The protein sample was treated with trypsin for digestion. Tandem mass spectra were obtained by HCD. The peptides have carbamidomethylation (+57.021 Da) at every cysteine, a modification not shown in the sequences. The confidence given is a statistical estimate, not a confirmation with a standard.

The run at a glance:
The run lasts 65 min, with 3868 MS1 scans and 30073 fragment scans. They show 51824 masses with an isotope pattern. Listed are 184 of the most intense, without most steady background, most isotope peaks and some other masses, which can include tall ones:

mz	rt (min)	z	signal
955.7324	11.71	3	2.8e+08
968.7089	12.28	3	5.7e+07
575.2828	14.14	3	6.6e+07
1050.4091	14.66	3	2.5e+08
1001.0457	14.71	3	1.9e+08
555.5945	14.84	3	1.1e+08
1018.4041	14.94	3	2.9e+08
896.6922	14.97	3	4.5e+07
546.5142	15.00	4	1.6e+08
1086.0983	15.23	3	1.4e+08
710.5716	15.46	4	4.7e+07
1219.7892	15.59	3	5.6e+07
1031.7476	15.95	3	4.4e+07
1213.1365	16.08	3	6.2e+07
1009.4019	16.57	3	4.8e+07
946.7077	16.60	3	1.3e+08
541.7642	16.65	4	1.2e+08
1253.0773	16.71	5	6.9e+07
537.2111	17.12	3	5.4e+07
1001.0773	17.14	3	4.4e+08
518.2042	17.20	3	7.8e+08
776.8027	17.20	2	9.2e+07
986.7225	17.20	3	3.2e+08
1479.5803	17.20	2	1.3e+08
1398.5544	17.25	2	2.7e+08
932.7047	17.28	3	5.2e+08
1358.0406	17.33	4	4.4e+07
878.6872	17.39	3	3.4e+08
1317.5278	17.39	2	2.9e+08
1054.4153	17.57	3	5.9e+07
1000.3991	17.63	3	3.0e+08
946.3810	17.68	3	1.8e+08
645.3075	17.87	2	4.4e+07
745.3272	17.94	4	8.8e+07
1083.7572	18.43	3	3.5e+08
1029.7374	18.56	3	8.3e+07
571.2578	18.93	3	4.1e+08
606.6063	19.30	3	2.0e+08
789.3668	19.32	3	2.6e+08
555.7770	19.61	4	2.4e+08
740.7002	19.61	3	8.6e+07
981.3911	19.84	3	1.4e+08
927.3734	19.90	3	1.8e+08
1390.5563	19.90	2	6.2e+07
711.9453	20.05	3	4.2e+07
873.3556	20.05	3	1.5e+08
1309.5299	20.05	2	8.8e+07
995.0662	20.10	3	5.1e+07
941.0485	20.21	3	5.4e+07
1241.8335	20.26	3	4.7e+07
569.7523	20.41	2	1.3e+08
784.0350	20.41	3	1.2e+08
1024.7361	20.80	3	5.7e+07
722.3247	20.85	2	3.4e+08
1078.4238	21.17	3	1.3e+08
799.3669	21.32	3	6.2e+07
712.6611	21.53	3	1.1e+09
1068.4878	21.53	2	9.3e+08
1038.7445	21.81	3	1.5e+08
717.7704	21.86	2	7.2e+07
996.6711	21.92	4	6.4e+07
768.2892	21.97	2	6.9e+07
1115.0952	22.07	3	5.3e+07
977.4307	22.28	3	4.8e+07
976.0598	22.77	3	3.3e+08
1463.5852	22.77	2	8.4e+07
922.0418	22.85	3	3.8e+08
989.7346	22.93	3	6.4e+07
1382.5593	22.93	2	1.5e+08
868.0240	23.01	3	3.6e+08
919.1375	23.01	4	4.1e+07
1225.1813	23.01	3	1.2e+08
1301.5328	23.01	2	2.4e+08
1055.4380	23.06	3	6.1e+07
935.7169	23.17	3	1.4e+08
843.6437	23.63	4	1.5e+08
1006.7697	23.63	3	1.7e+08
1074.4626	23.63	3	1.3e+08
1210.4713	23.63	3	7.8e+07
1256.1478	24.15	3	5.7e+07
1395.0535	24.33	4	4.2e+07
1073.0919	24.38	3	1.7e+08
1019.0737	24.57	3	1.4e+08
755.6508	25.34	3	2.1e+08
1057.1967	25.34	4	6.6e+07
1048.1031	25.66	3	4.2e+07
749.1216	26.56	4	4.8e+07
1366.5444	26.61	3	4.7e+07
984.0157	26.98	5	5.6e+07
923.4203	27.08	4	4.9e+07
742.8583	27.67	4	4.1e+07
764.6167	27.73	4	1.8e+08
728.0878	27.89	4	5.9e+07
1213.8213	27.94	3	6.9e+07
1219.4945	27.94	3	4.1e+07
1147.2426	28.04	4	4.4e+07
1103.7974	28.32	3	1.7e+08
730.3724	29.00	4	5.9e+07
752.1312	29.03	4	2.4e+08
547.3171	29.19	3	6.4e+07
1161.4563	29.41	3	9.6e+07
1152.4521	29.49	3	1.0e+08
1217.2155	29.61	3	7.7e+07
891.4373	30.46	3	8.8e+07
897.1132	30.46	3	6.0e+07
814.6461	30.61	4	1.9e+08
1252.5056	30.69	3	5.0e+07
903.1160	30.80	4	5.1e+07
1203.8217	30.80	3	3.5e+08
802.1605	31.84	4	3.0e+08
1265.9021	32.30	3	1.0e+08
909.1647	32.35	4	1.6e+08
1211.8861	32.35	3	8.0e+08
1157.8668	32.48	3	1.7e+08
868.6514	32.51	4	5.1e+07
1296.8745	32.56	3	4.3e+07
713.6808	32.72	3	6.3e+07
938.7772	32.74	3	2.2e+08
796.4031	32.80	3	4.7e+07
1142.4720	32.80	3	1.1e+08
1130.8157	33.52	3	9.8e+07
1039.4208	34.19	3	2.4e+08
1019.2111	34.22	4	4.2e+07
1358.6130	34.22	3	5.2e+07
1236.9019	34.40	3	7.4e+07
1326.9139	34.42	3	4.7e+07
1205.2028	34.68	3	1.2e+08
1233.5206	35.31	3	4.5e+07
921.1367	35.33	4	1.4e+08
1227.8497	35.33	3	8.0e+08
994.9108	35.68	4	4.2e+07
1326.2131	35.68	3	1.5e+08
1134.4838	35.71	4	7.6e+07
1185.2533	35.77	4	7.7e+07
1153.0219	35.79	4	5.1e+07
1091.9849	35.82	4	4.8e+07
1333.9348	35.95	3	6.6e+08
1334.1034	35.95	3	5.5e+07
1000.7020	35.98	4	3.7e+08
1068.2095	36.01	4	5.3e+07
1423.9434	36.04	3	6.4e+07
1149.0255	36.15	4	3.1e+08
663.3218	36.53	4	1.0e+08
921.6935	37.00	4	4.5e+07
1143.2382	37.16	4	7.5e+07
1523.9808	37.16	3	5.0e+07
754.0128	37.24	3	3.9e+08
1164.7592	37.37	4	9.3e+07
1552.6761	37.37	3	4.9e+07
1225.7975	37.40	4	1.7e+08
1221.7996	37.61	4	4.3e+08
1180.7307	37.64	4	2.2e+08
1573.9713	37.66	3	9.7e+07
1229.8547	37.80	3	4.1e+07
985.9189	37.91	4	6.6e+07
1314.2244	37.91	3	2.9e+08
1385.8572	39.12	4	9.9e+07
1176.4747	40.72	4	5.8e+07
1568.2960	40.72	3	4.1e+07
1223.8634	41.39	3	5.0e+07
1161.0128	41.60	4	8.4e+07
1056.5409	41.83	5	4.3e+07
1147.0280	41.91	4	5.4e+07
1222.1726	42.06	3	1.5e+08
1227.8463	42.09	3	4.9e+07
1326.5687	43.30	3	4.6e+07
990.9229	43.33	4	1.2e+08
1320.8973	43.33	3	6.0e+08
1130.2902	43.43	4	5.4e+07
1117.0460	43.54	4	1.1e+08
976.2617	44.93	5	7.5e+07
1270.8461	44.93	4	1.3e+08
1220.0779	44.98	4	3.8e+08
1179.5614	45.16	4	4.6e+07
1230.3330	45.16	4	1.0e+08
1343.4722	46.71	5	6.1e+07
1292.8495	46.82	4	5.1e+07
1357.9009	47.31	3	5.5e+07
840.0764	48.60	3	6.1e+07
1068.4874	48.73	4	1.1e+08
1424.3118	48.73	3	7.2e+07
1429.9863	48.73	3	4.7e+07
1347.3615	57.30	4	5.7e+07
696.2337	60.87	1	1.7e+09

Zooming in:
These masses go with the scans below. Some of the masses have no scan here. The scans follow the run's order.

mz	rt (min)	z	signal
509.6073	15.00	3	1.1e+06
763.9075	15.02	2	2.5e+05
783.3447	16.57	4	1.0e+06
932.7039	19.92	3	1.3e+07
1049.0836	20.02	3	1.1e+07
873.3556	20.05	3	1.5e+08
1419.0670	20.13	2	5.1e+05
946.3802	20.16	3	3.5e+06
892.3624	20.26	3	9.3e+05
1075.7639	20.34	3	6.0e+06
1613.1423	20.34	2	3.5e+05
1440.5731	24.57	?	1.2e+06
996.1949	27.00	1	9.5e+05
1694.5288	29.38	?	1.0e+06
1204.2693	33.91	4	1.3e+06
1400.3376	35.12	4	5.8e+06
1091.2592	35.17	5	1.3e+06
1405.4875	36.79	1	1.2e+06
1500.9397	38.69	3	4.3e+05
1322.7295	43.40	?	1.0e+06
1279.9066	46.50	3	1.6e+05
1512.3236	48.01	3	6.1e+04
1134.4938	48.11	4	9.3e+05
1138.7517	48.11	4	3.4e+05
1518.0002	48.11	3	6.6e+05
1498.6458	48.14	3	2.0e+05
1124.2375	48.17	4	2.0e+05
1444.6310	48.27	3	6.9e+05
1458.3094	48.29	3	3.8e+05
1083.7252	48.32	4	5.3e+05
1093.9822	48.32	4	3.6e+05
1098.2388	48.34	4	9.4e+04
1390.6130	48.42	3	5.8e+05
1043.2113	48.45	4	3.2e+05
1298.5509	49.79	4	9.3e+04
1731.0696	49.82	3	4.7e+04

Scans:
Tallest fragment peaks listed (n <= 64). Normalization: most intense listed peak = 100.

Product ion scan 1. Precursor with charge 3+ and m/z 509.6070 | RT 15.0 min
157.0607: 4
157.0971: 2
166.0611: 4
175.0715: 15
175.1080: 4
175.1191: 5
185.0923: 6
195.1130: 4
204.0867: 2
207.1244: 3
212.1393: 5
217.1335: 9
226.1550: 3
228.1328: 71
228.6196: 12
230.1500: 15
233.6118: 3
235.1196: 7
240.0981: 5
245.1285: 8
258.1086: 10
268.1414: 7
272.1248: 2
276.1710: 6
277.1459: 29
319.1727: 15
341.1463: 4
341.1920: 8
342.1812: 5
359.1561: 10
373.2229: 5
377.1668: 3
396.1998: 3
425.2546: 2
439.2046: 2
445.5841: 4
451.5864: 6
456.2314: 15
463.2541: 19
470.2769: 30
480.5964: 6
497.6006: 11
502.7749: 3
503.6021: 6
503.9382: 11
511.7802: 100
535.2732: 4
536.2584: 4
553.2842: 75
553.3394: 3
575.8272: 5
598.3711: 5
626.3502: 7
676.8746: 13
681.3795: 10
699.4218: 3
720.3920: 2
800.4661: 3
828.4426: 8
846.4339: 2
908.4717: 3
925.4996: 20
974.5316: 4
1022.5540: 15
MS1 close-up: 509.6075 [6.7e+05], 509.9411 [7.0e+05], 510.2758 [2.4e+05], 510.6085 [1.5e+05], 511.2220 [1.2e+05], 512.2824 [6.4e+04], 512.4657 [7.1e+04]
Fragment matches:
175.1191: y1 +R
319.1727: y3 +GS
456.2314: y4 +H
228.6196: y4²⁺
553.2842: y5 +P
277.1459: y5²⁺
681.3795: y6 +K
341.1920: y6²⁺
828.4426: y7 +F
925.4996: y8 +P
463.2541: y8²⁺
1022.5540: y9 +P
511.7802: y9²⁺
575.8272: y10²⁺ +K
626.3502: y11²⁺ +T
676.8746: y12²⁺ +T
451.5864: y12³⁺
720.3920: y13²⁺ +S
480.5964: y13³⁺
175.0715: b2 +SS
377.1668: b4 +TT
846.4339: b8
974.5316: b9 +K
439.2046: y4-NH3
535.2732: y5-H2O
536.2584: y5-NH3
268.1414: y5-H2O²⁺
908.4717: y8-NH3
502.7749: y9-H2O²⁺
157.0607: b2-H2O
258.1086: b3-H2O
359.1561: b4-H2O
503.6021: p-H2O³⁺
195.1130: int(PP)
207.1244: int(PH-CO)
212.1393: int(TK-H2O)
217.1335: int(PF-CO)
226.1550: int(KP)
230.1500: int(TK)
235.1196: int(PH)
245.1285: int(PF)
276.1710: int(FK)
342.1812: int(PPF)
373.2229: int(PFK)
470.2769: int(KPPF)
503.9382: p-H2O³⁺ isotope
Interpretation: SSTTKPPFKPHGSR
ID confidence: 0.99
Close rivals: none found

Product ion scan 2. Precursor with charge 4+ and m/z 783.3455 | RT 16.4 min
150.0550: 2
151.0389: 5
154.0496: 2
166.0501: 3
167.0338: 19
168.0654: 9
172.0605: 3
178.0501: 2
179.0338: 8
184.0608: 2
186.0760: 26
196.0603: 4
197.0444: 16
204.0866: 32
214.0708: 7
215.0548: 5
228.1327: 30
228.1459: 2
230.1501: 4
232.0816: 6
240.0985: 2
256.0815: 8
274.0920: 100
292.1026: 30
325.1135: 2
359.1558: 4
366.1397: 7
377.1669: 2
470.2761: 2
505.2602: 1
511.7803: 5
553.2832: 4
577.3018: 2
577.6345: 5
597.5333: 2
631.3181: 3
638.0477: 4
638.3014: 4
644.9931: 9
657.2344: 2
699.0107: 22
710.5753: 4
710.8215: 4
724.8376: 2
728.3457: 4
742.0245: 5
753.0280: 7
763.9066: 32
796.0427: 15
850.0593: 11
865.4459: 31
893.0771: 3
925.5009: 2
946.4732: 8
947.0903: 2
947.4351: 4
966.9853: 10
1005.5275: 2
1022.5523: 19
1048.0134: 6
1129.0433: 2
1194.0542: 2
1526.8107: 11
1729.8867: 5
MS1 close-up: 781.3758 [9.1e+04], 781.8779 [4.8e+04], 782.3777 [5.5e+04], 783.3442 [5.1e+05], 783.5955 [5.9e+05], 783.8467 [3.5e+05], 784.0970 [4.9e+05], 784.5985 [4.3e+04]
Fragment matches: -
Interpretation: no reliable match

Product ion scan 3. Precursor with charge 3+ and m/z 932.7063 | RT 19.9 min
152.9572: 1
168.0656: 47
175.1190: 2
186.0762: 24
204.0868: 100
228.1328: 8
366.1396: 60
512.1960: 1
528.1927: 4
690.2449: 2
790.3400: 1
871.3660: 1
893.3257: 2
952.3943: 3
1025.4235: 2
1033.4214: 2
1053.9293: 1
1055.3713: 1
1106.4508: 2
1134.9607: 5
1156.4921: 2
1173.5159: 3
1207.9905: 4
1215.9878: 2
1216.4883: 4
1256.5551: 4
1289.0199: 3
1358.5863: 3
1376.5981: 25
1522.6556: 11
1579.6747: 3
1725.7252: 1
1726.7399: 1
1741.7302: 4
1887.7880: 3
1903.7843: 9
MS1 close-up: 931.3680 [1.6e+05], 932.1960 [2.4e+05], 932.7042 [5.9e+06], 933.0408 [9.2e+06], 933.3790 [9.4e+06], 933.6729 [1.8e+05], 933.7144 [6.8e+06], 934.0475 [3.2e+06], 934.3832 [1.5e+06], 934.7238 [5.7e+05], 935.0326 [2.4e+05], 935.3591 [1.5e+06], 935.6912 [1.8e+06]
Fragment matches: -
Interpretation: no reliable match

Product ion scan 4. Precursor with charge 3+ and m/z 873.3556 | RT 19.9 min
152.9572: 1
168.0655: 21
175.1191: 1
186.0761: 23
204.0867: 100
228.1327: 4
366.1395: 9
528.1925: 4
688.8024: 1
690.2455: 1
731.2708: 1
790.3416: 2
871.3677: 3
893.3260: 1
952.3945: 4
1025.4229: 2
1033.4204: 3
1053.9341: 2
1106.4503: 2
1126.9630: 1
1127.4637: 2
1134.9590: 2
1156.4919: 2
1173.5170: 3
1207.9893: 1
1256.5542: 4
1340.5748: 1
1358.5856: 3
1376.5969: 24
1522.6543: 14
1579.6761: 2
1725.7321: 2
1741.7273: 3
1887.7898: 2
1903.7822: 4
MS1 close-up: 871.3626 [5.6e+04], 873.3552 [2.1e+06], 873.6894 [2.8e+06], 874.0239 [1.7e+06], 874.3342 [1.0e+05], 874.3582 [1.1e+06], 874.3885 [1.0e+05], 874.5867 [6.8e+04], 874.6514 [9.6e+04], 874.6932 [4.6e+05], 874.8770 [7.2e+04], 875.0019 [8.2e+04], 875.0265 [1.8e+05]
Fragment matches: -
Interpretation: unassigned

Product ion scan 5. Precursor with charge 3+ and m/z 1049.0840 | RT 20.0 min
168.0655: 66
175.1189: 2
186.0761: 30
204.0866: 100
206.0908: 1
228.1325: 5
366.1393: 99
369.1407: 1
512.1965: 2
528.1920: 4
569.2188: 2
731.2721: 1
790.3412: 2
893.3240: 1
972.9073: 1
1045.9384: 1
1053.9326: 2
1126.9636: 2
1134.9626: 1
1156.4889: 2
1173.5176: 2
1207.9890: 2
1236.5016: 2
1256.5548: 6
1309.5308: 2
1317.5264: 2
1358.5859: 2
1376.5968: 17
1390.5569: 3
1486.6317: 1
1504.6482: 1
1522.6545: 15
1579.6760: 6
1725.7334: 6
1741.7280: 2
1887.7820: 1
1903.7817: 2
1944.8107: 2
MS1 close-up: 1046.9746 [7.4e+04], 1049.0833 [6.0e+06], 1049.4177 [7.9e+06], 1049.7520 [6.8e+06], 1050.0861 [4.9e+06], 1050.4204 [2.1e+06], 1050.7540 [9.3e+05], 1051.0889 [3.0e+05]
Fragment matches: -
Interpretation: none found

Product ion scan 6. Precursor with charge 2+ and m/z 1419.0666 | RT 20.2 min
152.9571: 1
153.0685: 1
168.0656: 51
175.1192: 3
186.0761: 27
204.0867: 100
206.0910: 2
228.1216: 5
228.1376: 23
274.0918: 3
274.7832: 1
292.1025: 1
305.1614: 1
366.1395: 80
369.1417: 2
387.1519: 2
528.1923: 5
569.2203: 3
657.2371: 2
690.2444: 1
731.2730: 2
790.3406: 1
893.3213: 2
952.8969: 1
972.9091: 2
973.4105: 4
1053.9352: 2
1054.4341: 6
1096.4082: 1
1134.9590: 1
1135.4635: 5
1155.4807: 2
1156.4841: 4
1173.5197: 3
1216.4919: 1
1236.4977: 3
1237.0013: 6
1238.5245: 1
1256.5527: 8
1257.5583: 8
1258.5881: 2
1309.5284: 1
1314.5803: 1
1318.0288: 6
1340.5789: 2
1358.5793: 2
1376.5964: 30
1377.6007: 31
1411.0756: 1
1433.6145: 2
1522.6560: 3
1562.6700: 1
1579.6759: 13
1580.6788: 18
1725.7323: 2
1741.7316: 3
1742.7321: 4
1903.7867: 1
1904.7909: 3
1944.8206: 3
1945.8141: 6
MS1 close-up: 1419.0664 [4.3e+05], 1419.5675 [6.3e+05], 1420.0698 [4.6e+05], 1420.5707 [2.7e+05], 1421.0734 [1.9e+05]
Fragment matches:
175.1192: y1 +R
387.1519: b3 +EEQ
305.1614: y2-NH3
369.1417: b3-H2O
168.0656: oxonium HexNAc-2H2O
186.0761: oxonium HexNAc-H2O
204.0867: oxonium HexNAc
366.1395: oxonium HexHexNAc
528.1923: oxonium Hex2HexNAc
790.3406: Y2²⁺
1173.5197: Y0
1376.5964: Y1
1579.6759: Y2
1741.7316: Y3
1903.7867: Y4
1377.6007: Y1 isotope
1580.6788: Y2 isotope
1742.7321: Y3 isotope
Interpretation: EEQYNSTFR plus an N-glycan near 1664 Da; its composition is open
ID confidence: 0.90
Close rivals: none found

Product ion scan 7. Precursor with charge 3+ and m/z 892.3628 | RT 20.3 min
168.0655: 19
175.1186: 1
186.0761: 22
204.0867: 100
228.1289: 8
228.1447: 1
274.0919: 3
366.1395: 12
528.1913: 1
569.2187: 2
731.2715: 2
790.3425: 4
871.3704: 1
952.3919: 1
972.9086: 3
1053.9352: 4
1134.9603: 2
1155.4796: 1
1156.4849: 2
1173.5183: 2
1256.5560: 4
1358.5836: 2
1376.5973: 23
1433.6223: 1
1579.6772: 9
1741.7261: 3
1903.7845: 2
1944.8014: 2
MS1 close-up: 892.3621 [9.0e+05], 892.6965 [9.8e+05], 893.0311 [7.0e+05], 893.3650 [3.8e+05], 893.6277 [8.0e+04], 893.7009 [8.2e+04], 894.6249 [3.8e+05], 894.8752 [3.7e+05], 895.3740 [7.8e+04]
Fragment matches: -
Interpretation: no peptide assigned

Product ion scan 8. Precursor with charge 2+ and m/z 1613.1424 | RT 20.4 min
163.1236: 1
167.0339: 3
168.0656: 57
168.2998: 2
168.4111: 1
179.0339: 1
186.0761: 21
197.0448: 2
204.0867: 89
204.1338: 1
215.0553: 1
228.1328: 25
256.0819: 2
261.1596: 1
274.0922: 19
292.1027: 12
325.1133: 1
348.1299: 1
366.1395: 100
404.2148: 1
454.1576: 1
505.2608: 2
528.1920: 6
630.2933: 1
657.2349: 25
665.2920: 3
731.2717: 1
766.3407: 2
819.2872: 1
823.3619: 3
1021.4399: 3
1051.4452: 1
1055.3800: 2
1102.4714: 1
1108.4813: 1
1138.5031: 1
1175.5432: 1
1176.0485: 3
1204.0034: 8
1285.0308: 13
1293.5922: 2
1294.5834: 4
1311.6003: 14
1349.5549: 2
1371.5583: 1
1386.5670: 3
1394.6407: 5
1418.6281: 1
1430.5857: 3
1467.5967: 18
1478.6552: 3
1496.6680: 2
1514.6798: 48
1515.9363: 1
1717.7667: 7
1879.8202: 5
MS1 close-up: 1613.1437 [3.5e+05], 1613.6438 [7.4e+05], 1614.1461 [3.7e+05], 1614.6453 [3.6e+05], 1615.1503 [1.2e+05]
Fragment matches:
204.1338: y2 +GK
404.2148: y4 +AE
505.2608: y5 +T
665.2920: y6 +C
766.3407: y7 +T
823.3619: y8 +G
1051.4452: y10 +NN
261.1596: b2 +FL
1108.4813: b10
630.2933: b6-NH3
168.0656: oxonium HexNAc-2H2O
186.0761: oxonium HexNAc-H2O
204.0867: oxonium HexNAc
274.0922: oxonium NeuAc-H2O
292.1027: oxonium NeuAc
366.1395: oxonium HexHexNAc
528.1920: oxonium Hex2HexNAc
657.2349: oxonium HexHexNAcNeuAc
1021.4399: Y4²⁺
1102.4714: Y5²⁺
1311.6003: Y0
1514.6798: Y1
1717.7667: Y2
1879.8202: Y3
228.1328: int(LN)
Interpretation: FLNN(+1913.68)GTCTAEGK
ID confidence: 0.90
Close rivals: none found

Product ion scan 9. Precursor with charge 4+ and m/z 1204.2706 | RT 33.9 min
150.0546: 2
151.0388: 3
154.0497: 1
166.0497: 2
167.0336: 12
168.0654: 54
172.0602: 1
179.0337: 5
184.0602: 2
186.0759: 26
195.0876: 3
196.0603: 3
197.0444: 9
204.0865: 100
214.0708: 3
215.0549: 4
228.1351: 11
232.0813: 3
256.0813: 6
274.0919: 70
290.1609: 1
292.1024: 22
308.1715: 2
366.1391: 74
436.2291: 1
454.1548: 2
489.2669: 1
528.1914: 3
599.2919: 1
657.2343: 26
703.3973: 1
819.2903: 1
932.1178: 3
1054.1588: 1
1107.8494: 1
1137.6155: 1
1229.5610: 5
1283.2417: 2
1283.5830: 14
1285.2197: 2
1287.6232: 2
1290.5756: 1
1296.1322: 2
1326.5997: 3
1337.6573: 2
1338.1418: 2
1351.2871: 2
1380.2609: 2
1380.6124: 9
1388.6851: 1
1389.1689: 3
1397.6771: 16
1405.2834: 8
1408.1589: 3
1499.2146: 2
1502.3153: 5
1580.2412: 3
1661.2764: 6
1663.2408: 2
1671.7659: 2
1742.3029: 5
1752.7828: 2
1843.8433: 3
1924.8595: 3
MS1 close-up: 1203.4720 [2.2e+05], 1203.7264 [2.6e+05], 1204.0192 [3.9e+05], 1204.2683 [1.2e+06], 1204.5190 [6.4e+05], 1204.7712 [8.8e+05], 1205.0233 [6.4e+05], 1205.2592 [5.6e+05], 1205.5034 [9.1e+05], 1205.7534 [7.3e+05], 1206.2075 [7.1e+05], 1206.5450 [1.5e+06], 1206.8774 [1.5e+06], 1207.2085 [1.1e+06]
Fragment matches: -
Interpretation: no peptide assigned

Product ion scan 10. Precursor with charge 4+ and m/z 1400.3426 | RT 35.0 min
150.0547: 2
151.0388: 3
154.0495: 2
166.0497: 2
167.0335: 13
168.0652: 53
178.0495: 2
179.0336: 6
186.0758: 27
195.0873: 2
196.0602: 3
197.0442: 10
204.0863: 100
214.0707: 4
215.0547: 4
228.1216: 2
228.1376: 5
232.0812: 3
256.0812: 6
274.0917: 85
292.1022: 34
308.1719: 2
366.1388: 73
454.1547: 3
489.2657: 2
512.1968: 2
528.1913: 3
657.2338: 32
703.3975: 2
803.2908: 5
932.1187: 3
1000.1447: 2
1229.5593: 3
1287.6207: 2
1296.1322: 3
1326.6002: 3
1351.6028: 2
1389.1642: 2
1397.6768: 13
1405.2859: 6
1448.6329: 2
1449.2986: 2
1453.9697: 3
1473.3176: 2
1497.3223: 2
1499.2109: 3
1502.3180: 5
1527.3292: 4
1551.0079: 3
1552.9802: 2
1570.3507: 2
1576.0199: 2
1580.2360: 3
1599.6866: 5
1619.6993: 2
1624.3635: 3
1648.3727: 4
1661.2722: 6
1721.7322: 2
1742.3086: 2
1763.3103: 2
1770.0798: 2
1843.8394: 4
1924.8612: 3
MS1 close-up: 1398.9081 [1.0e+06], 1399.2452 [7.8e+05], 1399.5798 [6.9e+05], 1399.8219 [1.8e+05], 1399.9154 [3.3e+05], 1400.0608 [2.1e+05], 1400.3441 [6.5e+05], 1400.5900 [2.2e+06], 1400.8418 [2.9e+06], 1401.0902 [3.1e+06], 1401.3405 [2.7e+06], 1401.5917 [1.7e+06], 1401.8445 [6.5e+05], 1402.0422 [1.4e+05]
Fragment matches: -
Interpretation: not identified

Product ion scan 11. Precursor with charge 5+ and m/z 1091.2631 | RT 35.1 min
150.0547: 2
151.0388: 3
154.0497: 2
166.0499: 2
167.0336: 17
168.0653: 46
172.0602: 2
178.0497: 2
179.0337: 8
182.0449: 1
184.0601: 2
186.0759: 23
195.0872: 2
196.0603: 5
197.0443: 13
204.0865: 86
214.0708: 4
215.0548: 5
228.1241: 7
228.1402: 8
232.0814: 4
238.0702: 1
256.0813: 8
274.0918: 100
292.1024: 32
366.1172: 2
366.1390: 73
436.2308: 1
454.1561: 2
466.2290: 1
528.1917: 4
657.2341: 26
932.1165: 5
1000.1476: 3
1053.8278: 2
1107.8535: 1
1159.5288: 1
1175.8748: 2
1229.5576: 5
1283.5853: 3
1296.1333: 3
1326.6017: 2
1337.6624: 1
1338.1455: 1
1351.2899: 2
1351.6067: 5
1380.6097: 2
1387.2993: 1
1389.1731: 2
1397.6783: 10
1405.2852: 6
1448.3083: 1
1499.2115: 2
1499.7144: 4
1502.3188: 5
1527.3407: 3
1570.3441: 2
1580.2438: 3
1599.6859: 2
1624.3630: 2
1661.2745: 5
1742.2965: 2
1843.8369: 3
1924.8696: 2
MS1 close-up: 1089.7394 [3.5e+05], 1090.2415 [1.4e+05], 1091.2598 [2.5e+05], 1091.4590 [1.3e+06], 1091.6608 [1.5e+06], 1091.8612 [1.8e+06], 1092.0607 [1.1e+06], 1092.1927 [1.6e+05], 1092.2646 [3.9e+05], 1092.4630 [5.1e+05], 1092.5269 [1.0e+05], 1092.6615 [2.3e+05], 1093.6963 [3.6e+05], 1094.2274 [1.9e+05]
Fragment matches: -
Interpretation: no confident match

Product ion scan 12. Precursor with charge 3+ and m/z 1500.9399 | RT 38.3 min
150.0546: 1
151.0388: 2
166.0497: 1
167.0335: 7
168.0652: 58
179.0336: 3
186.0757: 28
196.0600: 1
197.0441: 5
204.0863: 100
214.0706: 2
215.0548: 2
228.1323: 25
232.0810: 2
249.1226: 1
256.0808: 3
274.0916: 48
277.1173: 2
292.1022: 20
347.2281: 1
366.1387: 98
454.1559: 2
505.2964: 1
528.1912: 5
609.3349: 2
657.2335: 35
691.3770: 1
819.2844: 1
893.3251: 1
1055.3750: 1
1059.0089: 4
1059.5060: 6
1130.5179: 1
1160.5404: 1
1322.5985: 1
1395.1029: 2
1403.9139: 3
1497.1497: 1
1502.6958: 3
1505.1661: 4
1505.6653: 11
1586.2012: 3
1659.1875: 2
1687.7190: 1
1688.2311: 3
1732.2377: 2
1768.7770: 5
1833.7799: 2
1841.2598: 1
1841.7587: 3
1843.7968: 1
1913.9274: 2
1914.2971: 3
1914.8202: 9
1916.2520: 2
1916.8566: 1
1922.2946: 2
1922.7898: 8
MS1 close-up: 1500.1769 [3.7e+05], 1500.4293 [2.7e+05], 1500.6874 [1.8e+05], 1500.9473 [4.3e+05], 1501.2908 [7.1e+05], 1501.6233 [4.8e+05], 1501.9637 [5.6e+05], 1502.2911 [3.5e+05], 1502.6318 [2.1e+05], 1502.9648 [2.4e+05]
Fragment matches:
347.2281: y3 +SLK
505.2964: y5 +SA
691.3770: y6 +W
277.1173: b2 +FE
249.1226: a2
168.0652: oxonium HexNAc-2H2O
186.0757: oxonium HexNAc-H2O
204.0863: oxonium HexNAc
274.0916: oxonium NeuAc-H2O
292.1022: oxonium NeuAc
366.1387: oxonium HexHexNAc
528.1912: oxonium Hex2HexNAc
657.2335: oxonium HexHexNAcNeuAc
1059.0089: Y1²⁺
1160.5404: Y2²⁺
1322.5985: Y4²⁺
1913.9274: Y0
1059.5060: Y1²⁺ isotope
Interpretation: FEVDSPVYNATWSASLK, glycosylated (about 2587 Da of glycan, composition uncertain)
ID confidence: 0.90
Close rivals: none found

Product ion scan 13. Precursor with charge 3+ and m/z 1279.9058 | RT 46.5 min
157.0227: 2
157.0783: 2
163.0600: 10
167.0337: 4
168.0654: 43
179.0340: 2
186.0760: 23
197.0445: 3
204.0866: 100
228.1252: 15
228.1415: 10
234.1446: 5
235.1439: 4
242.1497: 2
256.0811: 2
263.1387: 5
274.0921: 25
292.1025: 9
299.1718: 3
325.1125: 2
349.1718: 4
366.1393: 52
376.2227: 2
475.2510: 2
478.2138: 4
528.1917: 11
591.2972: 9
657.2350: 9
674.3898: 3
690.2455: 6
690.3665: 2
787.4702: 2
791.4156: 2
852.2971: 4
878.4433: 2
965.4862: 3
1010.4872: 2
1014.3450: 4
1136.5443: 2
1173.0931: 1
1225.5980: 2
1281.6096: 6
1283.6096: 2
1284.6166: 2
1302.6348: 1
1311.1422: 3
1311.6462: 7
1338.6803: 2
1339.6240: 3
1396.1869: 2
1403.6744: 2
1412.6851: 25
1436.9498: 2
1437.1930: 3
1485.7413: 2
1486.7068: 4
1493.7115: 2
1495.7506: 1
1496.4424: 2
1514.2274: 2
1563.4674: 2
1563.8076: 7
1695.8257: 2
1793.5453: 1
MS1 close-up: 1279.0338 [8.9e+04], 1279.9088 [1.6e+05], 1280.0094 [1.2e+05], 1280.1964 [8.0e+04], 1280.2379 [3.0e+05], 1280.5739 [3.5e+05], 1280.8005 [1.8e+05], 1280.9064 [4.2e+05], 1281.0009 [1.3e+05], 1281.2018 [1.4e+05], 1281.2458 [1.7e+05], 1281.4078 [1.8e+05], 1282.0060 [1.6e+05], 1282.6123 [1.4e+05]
Fragment matches:
234.1446: y2 +SK
349.1718: y3 +D
478.2138: y4 +E
591.2972: y5 +L
690.3665: y6 +V
791.4156: y7 +T
878.4433: y8 +S
965.4862: y9 +S
1136.5443: y11 +GN
1283.6096: y12 +F
263.1387: b2 +VY
376.2227: b3 +L
674.3898: b6 +QGL
787.4702: b7 +I
1225.5980: b10 +DCY
1338.6803: b11 +L
1485.7413: b12 +F
235.1439: a2
168.0654: oxonium HexNAc-2H2O
186.0760: oxonium HexNAc-H2O
204.0866: oxonium HexNAc
366.1393: oxonium HexHexNAc
528.1917: oxonium Hex2HexNAc
1311.1422: Y0²⁺
1412.6851: Y1²⁺
1514.2274: Y2²⁺
242.1497: int(LQ)
299.1718: int(LQG)
1284.6166: y12 isotope
1311.6462: Y0²⁺ isotope
Interpretation: VYLQGLIDCYLFGNSSTVLEDSK with an N-glycan of about 1216 Da, composition not settled
ID confidence: 0.90
Close rivals: none found

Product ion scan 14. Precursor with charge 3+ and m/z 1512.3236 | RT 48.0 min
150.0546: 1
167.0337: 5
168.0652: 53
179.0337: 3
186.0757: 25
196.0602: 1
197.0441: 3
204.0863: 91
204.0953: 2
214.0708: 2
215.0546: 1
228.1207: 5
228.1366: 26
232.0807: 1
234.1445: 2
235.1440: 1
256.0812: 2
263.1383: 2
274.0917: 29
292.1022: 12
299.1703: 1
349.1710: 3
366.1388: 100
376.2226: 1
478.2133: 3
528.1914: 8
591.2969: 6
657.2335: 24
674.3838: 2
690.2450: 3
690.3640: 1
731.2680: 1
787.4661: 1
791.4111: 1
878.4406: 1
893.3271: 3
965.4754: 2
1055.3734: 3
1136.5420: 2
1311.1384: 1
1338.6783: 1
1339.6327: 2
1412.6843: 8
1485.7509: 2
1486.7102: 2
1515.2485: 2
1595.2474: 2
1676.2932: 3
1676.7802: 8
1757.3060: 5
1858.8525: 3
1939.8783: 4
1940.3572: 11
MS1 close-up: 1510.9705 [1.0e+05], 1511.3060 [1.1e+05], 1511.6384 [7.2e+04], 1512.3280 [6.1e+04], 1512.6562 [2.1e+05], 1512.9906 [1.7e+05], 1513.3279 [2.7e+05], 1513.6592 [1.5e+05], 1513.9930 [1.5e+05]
Fragment matches:
234.1445: y2 +SK
349.1710: y3 +D
478.2133: y4 +E
591.2969: y5 +L
690.3640: y6 +V
791.4111: y7 +T
878.4406: y8 +S
965.4754: y9 +S
1136.5420: y11 +GN
263.1383: b2 +VY
376.2226: b3 +L
674.3838: b6 +QGL
787.4661: b7 +I
1338.6783: b11
1485.7509: b12 +F
235.1440: a2
168.0652: oxonium HexNAc-2H2O
186.0757: oxonium HexNAc-H2O
204.0863: oxonium HexNAc
274.0917: oxonium NeuAc-H2O
292.1022: oxonium NeuAc
366.1388: oxonium HexHexNAc
528.1914: oxonium Hex2HexNAc
657.2335: oxonium HexHexNAcNeuAc
1311.1384: Y0²⁺
1412.6843: Y1²⁺
1595.2474: Y3²⁺
1757.3060: Y5²⁺
299.1703: int(LQG)
Interpretation: VYLQGLIDCYLFGN(+1913.68)SSTVLEDSK
ID confidence: 0.90
Close rivals: none found

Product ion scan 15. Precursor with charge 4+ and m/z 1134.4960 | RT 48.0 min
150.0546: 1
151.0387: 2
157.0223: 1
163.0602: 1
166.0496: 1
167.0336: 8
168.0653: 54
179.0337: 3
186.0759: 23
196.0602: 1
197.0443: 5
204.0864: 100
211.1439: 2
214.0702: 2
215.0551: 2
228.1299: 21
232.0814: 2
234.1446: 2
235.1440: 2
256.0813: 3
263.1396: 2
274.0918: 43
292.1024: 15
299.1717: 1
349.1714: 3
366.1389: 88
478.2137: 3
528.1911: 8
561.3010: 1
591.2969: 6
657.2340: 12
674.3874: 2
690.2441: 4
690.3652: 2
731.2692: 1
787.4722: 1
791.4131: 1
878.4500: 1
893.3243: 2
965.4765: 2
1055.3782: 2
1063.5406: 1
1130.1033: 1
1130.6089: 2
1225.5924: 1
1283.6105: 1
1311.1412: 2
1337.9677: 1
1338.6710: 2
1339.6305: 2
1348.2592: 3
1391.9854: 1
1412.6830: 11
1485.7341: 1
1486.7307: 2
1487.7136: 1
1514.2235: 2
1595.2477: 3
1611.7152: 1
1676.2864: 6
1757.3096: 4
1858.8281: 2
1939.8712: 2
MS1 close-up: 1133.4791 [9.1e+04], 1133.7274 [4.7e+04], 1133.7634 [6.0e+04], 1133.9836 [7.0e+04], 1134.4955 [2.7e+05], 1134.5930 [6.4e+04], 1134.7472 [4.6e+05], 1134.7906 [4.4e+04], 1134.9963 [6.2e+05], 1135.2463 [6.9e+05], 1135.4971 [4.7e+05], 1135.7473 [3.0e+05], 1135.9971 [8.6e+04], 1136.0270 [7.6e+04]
Fragment matches:
234.1446: y2 +SK
349.1714: y3 +D
478.2137: y4 +E
591.2969: y5 +L
690.3652: y6 +V
791.4131: y7 +T
878.4500: y8 +S
965.4765: y9 +S
1283.6105: y12 +FGN
263.1396: b2 +VY
561.3010: b5 +LQG
674.3874: b6 +L
787.4722: b7 +I
1225.5924: b10 +DCY
1338.6710: b11 +L
1485.7341: b12 +F
235.1440: a2
168.0653: oxonium HexNAc-2H2O
186.0759: oxonium HexNAc-H2O
204.0864: oxonium HexNAc
274.0918: oxonium NeuAc-H2O
292.1024: oxonium NeuAc
366.1389: oxonium HexHexNAc
528.1911: oxonium Hex2HexNAc
657.2340: oxonium HexHexNAcNeuAc
1311.1412: Y0²⁺
1412.6830: Y1²⁺
1514.2235: Y2²⁺
1595.2477: Y3²⁺
1676.2864: Y4²⁺
1757.3096: Y5²⁺
299.1717: int(LQG)
1486.7307: b12 isotope
Interpretation: VYLQGLIDCYLFGNSSTVLEDSK plus an N-glycan near 1914 Da; its composition is open
ID confidence: 0.90
Close rivals: none found

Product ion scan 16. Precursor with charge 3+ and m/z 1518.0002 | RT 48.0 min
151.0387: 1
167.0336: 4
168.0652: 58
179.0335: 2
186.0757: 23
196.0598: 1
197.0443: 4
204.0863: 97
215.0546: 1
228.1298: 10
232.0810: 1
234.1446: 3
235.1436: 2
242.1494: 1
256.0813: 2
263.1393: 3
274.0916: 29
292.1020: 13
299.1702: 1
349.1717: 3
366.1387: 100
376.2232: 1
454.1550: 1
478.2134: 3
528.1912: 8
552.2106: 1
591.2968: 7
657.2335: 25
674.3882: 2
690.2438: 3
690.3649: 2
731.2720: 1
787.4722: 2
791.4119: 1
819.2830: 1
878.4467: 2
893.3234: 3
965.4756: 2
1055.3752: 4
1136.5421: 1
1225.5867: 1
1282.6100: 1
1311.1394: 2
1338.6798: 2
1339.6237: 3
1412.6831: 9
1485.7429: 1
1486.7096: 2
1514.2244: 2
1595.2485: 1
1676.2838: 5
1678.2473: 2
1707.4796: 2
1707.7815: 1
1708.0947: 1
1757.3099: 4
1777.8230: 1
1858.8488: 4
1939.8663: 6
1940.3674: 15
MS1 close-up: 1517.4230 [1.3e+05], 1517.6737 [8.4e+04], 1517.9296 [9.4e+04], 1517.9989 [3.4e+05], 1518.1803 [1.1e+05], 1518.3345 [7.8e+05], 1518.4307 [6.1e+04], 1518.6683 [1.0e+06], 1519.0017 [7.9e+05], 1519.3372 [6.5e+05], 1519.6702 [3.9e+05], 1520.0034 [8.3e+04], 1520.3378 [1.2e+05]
Fragment matches:
234.1446: y2 +SK
349.1717: y3 +D
478.2134: y4 +E
591.2968: y5 +L
690.3649: y6 +V
791.4119: y7 +T
878.4467: y8 +S
965.4756: y9 +S
1136.5421: y11 +GN
263.1393: b2 +VY
376.2232: b3 +L
674.3882: b6 +QGL
787.4722: b7 +I
1225.5867: b10 +DCY
1338.6798: b11 +L
1485.7429: b12 +F
235.1436: a2
168.0652: oxonium HexNAc-2H2O
186.0757: oxonium HexNAc-H2O
204.0863: oxonium HexNAc
366.1387: oxonium HexHexNAc
528.1912: oxonium Hex2HexNAc
1311.1394: Y0²⁺
1412.6831: Y1²⁺
1514.2244: Y2²⁺
1595.2485: Y3²⁺
1676.2838: Y4²⁺
1757.3099: Y5²⁺
242.1494: int(LQ)
299.1702: int(LQG)
552.2106: int(IDCY)
Interpretation: VYLQGLIDCYLFGNSSTVLEDSK plus an N-glycan near 1931 Da; its composition is open
ID confidence: 0.90
Close rivals: none found

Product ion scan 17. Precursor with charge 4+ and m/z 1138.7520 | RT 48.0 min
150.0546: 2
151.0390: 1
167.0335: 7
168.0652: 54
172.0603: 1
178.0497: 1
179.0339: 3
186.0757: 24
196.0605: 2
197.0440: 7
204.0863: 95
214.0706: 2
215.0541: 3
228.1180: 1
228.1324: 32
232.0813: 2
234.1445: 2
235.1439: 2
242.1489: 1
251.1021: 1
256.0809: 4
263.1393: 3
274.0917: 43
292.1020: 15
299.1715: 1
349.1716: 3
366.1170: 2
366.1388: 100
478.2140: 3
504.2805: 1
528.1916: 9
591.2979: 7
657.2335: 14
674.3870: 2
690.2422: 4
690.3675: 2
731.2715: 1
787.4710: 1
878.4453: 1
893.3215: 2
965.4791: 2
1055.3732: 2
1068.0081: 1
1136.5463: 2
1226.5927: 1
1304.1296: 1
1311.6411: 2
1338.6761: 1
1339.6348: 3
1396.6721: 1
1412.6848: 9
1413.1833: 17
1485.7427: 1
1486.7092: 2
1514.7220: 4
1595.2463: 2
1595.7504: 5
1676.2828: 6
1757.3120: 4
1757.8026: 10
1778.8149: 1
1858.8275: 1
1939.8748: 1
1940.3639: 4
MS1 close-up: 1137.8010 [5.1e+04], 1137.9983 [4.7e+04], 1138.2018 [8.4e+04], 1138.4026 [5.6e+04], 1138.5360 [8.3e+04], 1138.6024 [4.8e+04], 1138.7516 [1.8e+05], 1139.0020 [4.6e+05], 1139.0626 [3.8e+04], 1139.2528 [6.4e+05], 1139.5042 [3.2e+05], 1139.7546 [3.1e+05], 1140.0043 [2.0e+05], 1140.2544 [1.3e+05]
Fragment matches:
234.1445: y2 +SK
349.1716: y3 +D
478.2140: y4 +E
591.2979: y5 +L
690.3675: y6 +V
878.4453: y8 +ST
965.4791: y9 +S
1136.5463: y11 +GN
263.1393: b2 +VY
504.2805: b4 +LQ
674.3870: b6 +GL
787.4710: b7 +I
1338.6761: b11
1485.7427: b12 +F
235.1439: a2
168.0652: oxonium HexNAc-2H2O
186.0757: oxonium HexNAc-H2O
204.0863: oxonium HexNAc
366.1388: oxonium HexHexNAc
528.1916: oxonium Hex2HexNAc
1412.6848: Y1²⁺
1595.2463: Y3²⁺
1676.2828: Y4²⁺
1757.3120: Y5²⁺
242.1489: int(LQ)
299.1715: int(LQG)
1413.1833: Y1²⁺ isotope
1595.7504: Y3²⁺ isotope
1757.8026: Y5²⁺ isotope
Interpretation: VYLQGLIDCYLFGNSSTVLEDSK, glycosylated (about 1931 Da of glycan, composition uncertain)
ID confidence: 0.90
Close rivals: none found

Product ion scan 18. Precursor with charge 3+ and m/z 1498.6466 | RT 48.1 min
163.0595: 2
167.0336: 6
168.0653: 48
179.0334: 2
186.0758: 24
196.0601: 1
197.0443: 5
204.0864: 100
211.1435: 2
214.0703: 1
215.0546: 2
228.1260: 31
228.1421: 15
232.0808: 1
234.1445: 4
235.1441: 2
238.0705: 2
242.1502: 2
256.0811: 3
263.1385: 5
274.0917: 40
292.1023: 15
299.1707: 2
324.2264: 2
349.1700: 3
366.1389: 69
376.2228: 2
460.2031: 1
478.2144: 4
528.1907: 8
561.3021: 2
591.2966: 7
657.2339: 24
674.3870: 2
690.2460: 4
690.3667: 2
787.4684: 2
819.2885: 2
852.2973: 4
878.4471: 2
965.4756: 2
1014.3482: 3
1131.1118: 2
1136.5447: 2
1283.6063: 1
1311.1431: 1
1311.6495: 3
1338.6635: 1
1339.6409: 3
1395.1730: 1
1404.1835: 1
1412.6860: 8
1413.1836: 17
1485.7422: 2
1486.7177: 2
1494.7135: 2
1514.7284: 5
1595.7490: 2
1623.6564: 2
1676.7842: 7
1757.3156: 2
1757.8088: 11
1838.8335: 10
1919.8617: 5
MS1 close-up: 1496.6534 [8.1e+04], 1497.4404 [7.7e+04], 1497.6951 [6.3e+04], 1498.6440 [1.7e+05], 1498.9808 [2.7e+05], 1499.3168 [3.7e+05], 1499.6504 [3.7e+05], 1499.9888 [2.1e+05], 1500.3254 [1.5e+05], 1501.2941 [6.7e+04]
Fragment matches:
234.1445: y2 +SK
349.1700: y3 +D
478.2144: y4 +E
591.2966: y5 +L
690.3667: y6 +V
878.4471: y8 +ST
965.4756: y9 +S
1136.5447: y11 +GN
1283.6063: y12 +F
263.1385: b2 +VY
376.2228: b3 +L
561.3021: b5 +QG
674.3870: b6 +L
787.4684: b7 +I
1338.6635: b11
1485.7422: b12 +F
460.2031: y4-H2O
235.1441: a2
168.0653: oxonium HexNAc-2H2O
186.0758: oxonium HexNAc-H2O
204.0864: oxonium HexNAc
274.0917: oxonium NeuAc-H2O
292.1023: oxonium NeuAc
366.1389: oxonium HexHexNAc
528.1907: oxonium Hex2HexNAc
657.2339: oxonium HexHexNAcNeuAc
1311.1431: Y0²⁺
1412.6860: Y1²⁺
1757.3156: Y5²⁺
242.1502: int(LQ)
299.1707: int(LQG)
1311.6495: Y0²⁺ isotope
1413.1836: Y1²⁺ isotope
Interpretation: VYLQGLIDCYLFGN(+1872.65)SSTVLEDSK
ID confidence: 0.90
Close rivals: none found

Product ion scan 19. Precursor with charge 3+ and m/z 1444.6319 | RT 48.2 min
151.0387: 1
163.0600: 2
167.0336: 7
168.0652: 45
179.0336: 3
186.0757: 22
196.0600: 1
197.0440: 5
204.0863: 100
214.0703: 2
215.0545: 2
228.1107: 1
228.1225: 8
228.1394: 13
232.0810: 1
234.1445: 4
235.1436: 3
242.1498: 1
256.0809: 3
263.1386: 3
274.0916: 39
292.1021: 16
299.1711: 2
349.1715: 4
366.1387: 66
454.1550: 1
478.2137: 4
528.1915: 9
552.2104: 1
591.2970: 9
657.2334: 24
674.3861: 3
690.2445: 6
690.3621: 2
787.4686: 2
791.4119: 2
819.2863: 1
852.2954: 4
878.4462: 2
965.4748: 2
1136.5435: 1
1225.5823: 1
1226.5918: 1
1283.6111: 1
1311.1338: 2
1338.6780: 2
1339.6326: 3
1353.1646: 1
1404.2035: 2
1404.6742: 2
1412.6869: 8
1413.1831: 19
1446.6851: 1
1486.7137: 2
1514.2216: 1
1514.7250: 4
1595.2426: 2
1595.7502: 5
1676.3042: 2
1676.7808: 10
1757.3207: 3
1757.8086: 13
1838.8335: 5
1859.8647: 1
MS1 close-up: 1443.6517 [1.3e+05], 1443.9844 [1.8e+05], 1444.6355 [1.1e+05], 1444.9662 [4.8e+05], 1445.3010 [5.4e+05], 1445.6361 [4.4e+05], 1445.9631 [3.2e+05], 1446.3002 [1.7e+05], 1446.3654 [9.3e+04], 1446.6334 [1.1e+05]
Fragment matches:
234.1445: y2 +SK
349.1715: y3 +D
478.2137: y4 +E
591.2970: y5 +L
690.3621: y6 +V
791.4119: y7 +T
878.4462: y8 +S
965.4748: y9 +S
1136.5435: y11 +GN
1283.6111: y12 +F
263.1386: b2 +VY
674.3861: b6
787.4686: b7 +I
1225.5823: b10 +DCY
1338.6780: b11 +L
235.1436: a2
168.0652: oxonium HexNAc-2H2O
186.0757: oxonium HexNAc-H2O
204.0863: oxonium HexNAc
274.0916: oxonium NeuAc-H2O
292.1021: oxonium NeuAc
366.1387: oxonium HexHexNAc
528.1915: oxonium Hex2HexNAc
657.2334: oxonium HexHexNAcNeuAc
1311.1338: Y0²⁺
1412.6869: Y1²⁺
1514.2216: Y2²⁺
1595.2426: Y3²⁺
242.1498: int(LQ)
299.1711: int(LQG)
552.2104: int(IDCY)
1226.5918: b10 isotope
1413.1831: Y1²⁺ isotope
1514.7250: Y2²⁺ isotope
1595.7502: Y3²⁺ isotope
Interpretation: VYLQGLIDCYLFGNSSTVLEDSK plus an N-glycan near 1711 Da; its composition is open
ID confidence: 0.90
Close rivals: none found

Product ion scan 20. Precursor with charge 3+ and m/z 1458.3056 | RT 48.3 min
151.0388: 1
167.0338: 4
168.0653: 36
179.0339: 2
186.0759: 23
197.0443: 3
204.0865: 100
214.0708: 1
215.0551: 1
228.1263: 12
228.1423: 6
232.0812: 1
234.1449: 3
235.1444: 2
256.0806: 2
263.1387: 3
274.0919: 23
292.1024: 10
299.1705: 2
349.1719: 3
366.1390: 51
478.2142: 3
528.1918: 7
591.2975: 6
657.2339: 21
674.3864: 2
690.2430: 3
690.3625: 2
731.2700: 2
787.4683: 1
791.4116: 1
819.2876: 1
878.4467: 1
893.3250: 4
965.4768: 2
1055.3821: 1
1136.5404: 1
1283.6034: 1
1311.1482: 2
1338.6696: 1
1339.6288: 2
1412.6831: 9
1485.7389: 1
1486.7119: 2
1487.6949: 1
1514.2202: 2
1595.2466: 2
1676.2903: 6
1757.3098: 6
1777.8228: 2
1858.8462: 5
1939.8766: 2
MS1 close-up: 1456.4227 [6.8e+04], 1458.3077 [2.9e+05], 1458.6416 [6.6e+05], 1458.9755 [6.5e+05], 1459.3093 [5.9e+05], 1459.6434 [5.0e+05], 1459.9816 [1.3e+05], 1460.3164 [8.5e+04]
Fragment matches:
234.1449: y2 +SK
349.1719: y3 +D
478.2142: y4 +E
591.2975: y5 +L
690.3625: y6 +V
791.4116: y7 +T
878.4467: y8 +S
965.4768: y9 +S
1136.5404: y11 +GN
1283.6034: y12 +F
263.1387: b2 +VY
674.3864: b6
787.4683: b7 +I
1338.6696: b11
1485.7389: b12 +F
235.1444: a2
168.0653: oxonium HexNAc-2H2O
186.0759: oxonium HexNAc-H2O
204.0865: oxonium HexNAc
274.0919: oxonium NeuAc-H2O
292.1024: oxonium NeuAc
366.1390: oxonium HexHexNAc
528.1918: oxonium Hex2HexNAc
657.2339: oxonium HexHexNAcNeuAc
1311.1482: Y0²⁺
1412.6831: Y1²⁺
1514.2202: Y2²⁺
1595.2466: Y3²⁺
1676.2903: Y4²⁺
1757.3098: Y5²⁺
299.1705: int(LQG)
Interpretation: VYLQGLIDCYLFGN(+1751.62)SSTVLEDSK
ID confidence: 0.90
Close rivals: none found

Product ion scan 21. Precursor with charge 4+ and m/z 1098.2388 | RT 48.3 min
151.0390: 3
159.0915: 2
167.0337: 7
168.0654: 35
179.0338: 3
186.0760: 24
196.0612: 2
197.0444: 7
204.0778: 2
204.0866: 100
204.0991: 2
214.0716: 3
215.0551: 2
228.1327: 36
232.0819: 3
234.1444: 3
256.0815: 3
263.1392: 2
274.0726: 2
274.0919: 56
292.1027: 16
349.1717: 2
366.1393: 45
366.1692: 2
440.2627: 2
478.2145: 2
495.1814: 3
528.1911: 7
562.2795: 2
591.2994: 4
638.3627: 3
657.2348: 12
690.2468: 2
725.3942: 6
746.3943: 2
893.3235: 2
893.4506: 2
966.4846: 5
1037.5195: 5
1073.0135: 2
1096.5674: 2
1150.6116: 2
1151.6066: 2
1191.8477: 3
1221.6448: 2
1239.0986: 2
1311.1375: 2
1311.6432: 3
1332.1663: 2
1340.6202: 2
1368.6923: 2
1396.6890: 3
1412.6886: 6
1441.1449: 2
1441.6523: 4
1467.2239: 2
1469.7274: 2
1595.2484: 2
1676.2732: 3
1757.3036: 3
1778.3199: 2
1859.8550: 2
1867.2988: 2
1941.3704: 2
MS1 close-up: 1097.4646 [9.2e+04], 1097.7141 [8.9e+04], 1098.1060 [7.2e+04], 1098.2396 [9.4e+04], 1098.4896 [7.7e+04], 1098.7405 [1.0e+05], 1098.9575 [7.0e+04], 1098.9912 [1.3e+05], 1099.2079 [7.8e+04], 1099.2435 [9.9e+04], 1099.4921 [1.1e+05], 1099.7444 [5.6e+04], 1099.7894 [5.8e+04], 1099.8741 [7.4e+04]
Fragment matches:
234.1444: y2 +SK
349.1717: y3 +D
478.2145: y4 +E
591.2994: y5 +L
1396.6890: y13
263.1392: b2 +VY
168.0654: oxonium HexNAc-2H2O
186.0760: oxonium HexNAc-H2O
204.0866: oxonium HexNAc
366.1393: oxonium HexHexNAc
528.1911: oxonium Hex2HexNAc
1311.1375: Y0²⁺
1412.6886: Y1²⁺
1595.2484: Y3²⁺
1676.2732: Y4²⁺
1757.3036: Y5²⁺
1311.6432: Y0²⁺ isotope
Interpretation: VYLQGLIDCYLFGNSSTVLEDSK, glycosylated (about 1769 Da of glycan, composition uncertain)
ID confidence: 0.90
Close rivals: none found

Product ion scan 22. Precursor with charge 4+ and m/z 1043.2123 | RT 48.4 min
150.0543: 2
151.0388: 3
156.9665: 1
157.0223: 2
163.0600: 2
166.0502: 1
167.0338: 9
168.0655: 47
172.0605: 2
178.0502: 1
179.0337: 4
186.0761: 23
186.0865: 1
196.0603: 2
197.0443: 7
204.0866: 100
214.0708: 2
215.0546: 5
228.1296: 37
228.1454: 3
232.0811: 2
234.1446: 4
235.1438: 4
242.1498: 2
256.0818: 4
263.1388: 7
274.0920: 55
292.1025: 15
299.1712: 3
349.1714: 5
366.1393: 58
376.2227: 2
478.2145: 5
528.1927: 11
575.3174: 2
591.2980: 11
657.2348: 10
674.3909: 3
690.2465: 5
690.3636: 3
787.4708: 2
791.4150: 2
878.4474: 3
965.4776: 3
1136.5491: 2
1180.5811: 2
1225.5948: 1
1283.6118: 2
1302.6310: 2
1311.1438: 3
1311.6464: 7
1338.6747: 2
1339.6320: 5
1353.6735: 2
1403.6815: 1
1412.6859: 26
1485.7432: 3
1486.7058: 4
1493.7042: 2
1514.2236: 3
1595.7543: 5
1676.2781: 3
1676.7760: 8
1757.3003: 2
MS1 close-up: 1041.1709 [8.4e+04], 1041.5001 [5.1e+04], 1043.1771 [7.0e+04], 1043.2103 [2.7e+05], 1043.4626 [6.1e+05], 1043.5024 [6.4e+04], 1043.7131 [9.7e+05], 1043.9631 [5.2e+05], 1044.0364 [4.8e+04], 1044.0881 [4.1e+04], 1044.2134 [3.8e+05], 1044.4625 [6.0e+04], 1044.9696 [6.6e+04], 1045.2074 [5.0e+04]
Fragment matches:
234.1446: y2 +SK
349.1714: y3 +D
478.2145: y4 +E
591.2980: y5 +L
690.3636: y6 +V
791.4150: y7 +T
878.4474: y8 +S
965.4776: y9 +S
1136.5491: y11 +GN
1283.6118: y12 +F
263.1388: b2 +VY
376.2227: b3 +L
674.3909: b6 +QGL
787.4708: b7 +I
1225.5948: b10 +DCY
1338.6747: b11 +L
1485.7432: b12 +F
235.1438: a2
168.0655: oxonium HexNAc-2H2O
186.0761: oxonium HexNAc-H2O
204.0866: oxonium HexNAc
274.0920: oxonium NeuAc-H2O
292.1025: oxonium NeuAc
366.1393: oxonium HexHexNAc
528.1927: oxonium Hex2HexNAc
657.2348: oxonium HexHexNAcNeuAc
1311.1438: Y0²⁺
1412.6859: Y1²⁺
1514.2236: Y2²⁺
1676.2781: Y4²⁺
1757.3003: Y5²⁺
186.0865: int(QG)
242.1498: int(LQ)
299.1712: int(LQG)
1311.6464: Y0²⁺ isotope
1676.7760: Y4²⁺ isotope
Interpretation: VYLQGLIDCYLFGN(+1548.54)SSTVLEDSK
ID confidence: 0.90
Close rivals: none found

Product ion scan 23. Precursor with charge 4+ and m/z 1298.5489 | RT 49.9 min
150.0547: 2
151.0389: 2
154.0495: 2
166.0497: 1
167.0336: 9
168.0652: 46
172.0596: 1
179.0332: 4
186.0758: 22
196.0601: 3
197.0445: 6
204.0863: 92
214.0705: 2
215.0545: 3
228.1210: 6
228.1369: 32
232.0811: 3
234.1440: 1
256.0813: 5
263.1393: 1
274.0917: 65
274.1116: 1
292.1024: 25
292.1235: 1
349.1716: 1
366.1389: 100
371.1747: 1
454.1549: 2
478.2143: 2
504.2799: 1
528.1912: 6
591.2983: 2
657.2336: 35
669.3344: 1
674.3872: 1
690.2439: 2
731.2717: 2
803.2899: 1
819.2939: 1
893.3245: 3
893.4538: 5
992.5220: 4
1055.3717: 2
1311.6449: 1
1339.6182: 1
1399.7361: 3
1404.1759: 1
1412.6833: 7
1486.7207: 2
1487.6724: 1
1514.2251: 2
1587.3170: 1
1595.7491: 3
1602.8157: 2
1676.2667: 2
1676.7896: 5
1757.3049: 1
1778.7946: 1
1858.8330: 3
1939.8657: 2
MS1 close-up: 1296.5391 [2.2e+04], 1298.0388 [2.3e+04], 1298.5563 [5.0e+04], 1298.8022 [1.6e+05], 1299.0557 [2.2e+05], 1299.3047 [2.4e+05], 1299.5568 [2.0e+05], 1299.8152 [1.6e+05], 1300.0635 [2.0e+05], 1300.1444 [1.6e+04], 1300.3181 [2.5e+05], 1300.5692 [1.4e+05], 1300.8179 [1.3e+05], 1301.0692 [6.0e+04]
Fragment matches:
234.1440: y2 +SK
349.1716: y3 +D
478.2143: y4 +E
591.2983: y5 +L
263.1393: b2 +VY
504.2799: b4 +LQ
674.3872: b6 +GL
168.0652: oxonium HexNAc-2H2O
186.0758: oxonium HexNAc-H2O
204.0863: oxonium HexNAc
274.0917: oxonium NeuAc-H2O
292.1024: oxonium NeuAc
366.1389: oxonium HexHexNAc
528.1912: oxonium Hex2HexNAc
657.2336: oxonium HexHexNAcNeuAc
1412.6833: Y1²⁺
1514.2251: Y2²⁺
1676.2667: Y4²⁺
1757.3049: Y5²⁺
Interpretation: VYLQGLIDCYLFGN(+2569.90)SSTVLEDSK
ID confidence: 0.90
Close rivals: none found

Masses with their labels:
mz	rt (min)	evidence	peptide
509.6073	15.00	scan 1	SSTTKPPFKPHGSR
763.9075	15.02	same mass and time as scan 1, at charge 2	SSTTKPPFKPHGSR
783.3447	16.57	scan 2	unlabelled
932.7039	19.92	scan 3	unlabelled
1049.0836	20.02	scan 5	unlabelled
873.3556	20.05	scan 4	unlabelled
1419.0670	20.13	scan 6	EEQYNSTFR carrying about 1664 Da of N-glycan of unsettled composition
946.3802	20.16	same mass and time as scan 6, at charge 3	EEQYNSTFR carrying about 1664 Da of N-glycan of unsettled composition
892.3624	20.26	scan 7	unlabelled
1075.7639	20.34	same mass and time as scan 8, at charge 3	FLNN(+1913.68)GTCTAEGK
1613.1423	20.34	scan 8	FLNN(+1913.68)GTCTAEGK
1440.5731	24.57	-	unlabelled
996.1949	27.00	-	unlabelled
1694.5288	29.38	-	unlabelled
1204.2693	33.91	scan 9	unlabelled
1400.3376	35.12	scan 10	unlabelled
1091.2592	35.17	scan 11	unlabelled
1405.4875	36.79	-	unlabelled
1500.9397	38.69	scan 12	FEVDSPVYNATWSASLK plus an N-glycan near 2587 Da; its composition is open
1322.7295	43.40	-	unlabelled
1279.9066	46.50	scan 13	VYLQGLIDCYLFGNSSTVLEDSK carrying about 1216 Da of N-glycan of unsettled composition
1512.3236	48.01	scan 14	VYLQGLIDCYLFGN(+1913.68)SSTVLEDSK
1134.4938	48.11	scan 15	VYLQGLIDCYLFGNSSTVLEDSK plus an N-glycan near 1914 Da; its composition is open
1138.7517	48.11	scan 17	VYLQGLIDCYLFGNSSTVLEDSK plus an N-glycan near 1931 Da; its composition is open
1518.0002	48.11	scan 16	VYLQGLIDCYLFGNSSTVLEDSK, glycosylated (about 1931 Da of glycan, composition uncertain)
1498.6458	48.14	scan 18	VYLQGLIDCYLFGN(+1872.65)SSTVLEDSK
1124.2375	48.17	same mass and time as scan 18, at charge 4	VYLQGLIDCYLFGN(+1872.65)SSTVLEDSK
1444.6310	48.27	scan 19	VYLQGLIDCYLFGNSSTVLEDSK, glycosylated (about 1711 Da of glycan, composition uncertain)
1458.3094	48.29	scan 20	VYLQGLIDCYLFGN(+1751.62)SSTVLEDSK
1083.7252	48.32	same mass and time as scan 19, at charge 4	VYLQGLIDCYLFGNSSTVLEDSK with an N-glycan of about 1711 Da, composition not settled
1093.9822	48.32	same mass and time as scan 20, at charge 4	VYLQGLIDCYLFGN(+1751.62)SSTVLEDSK
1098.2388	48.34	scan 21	VYLQGLIDCYLFGNSSTVLEDSK, glycosylated (about 1769 Da of glycan, composition uncertain)
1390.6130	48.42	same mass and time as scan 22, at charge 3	VYLQGLIDCYLFGN(+1548.54)SSTVLEDSK
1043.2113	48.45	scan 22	VYLQGLIDCYLFGN(+1548.54)SSTVLEDSK
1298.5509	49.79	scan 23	VYLQGLIDCYLFGN(+2569.90)SSTVLEDSK
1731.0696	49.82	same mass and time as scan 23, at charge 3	VYLQGLIDCYLFGN(+2569.90)SSTVLEDSK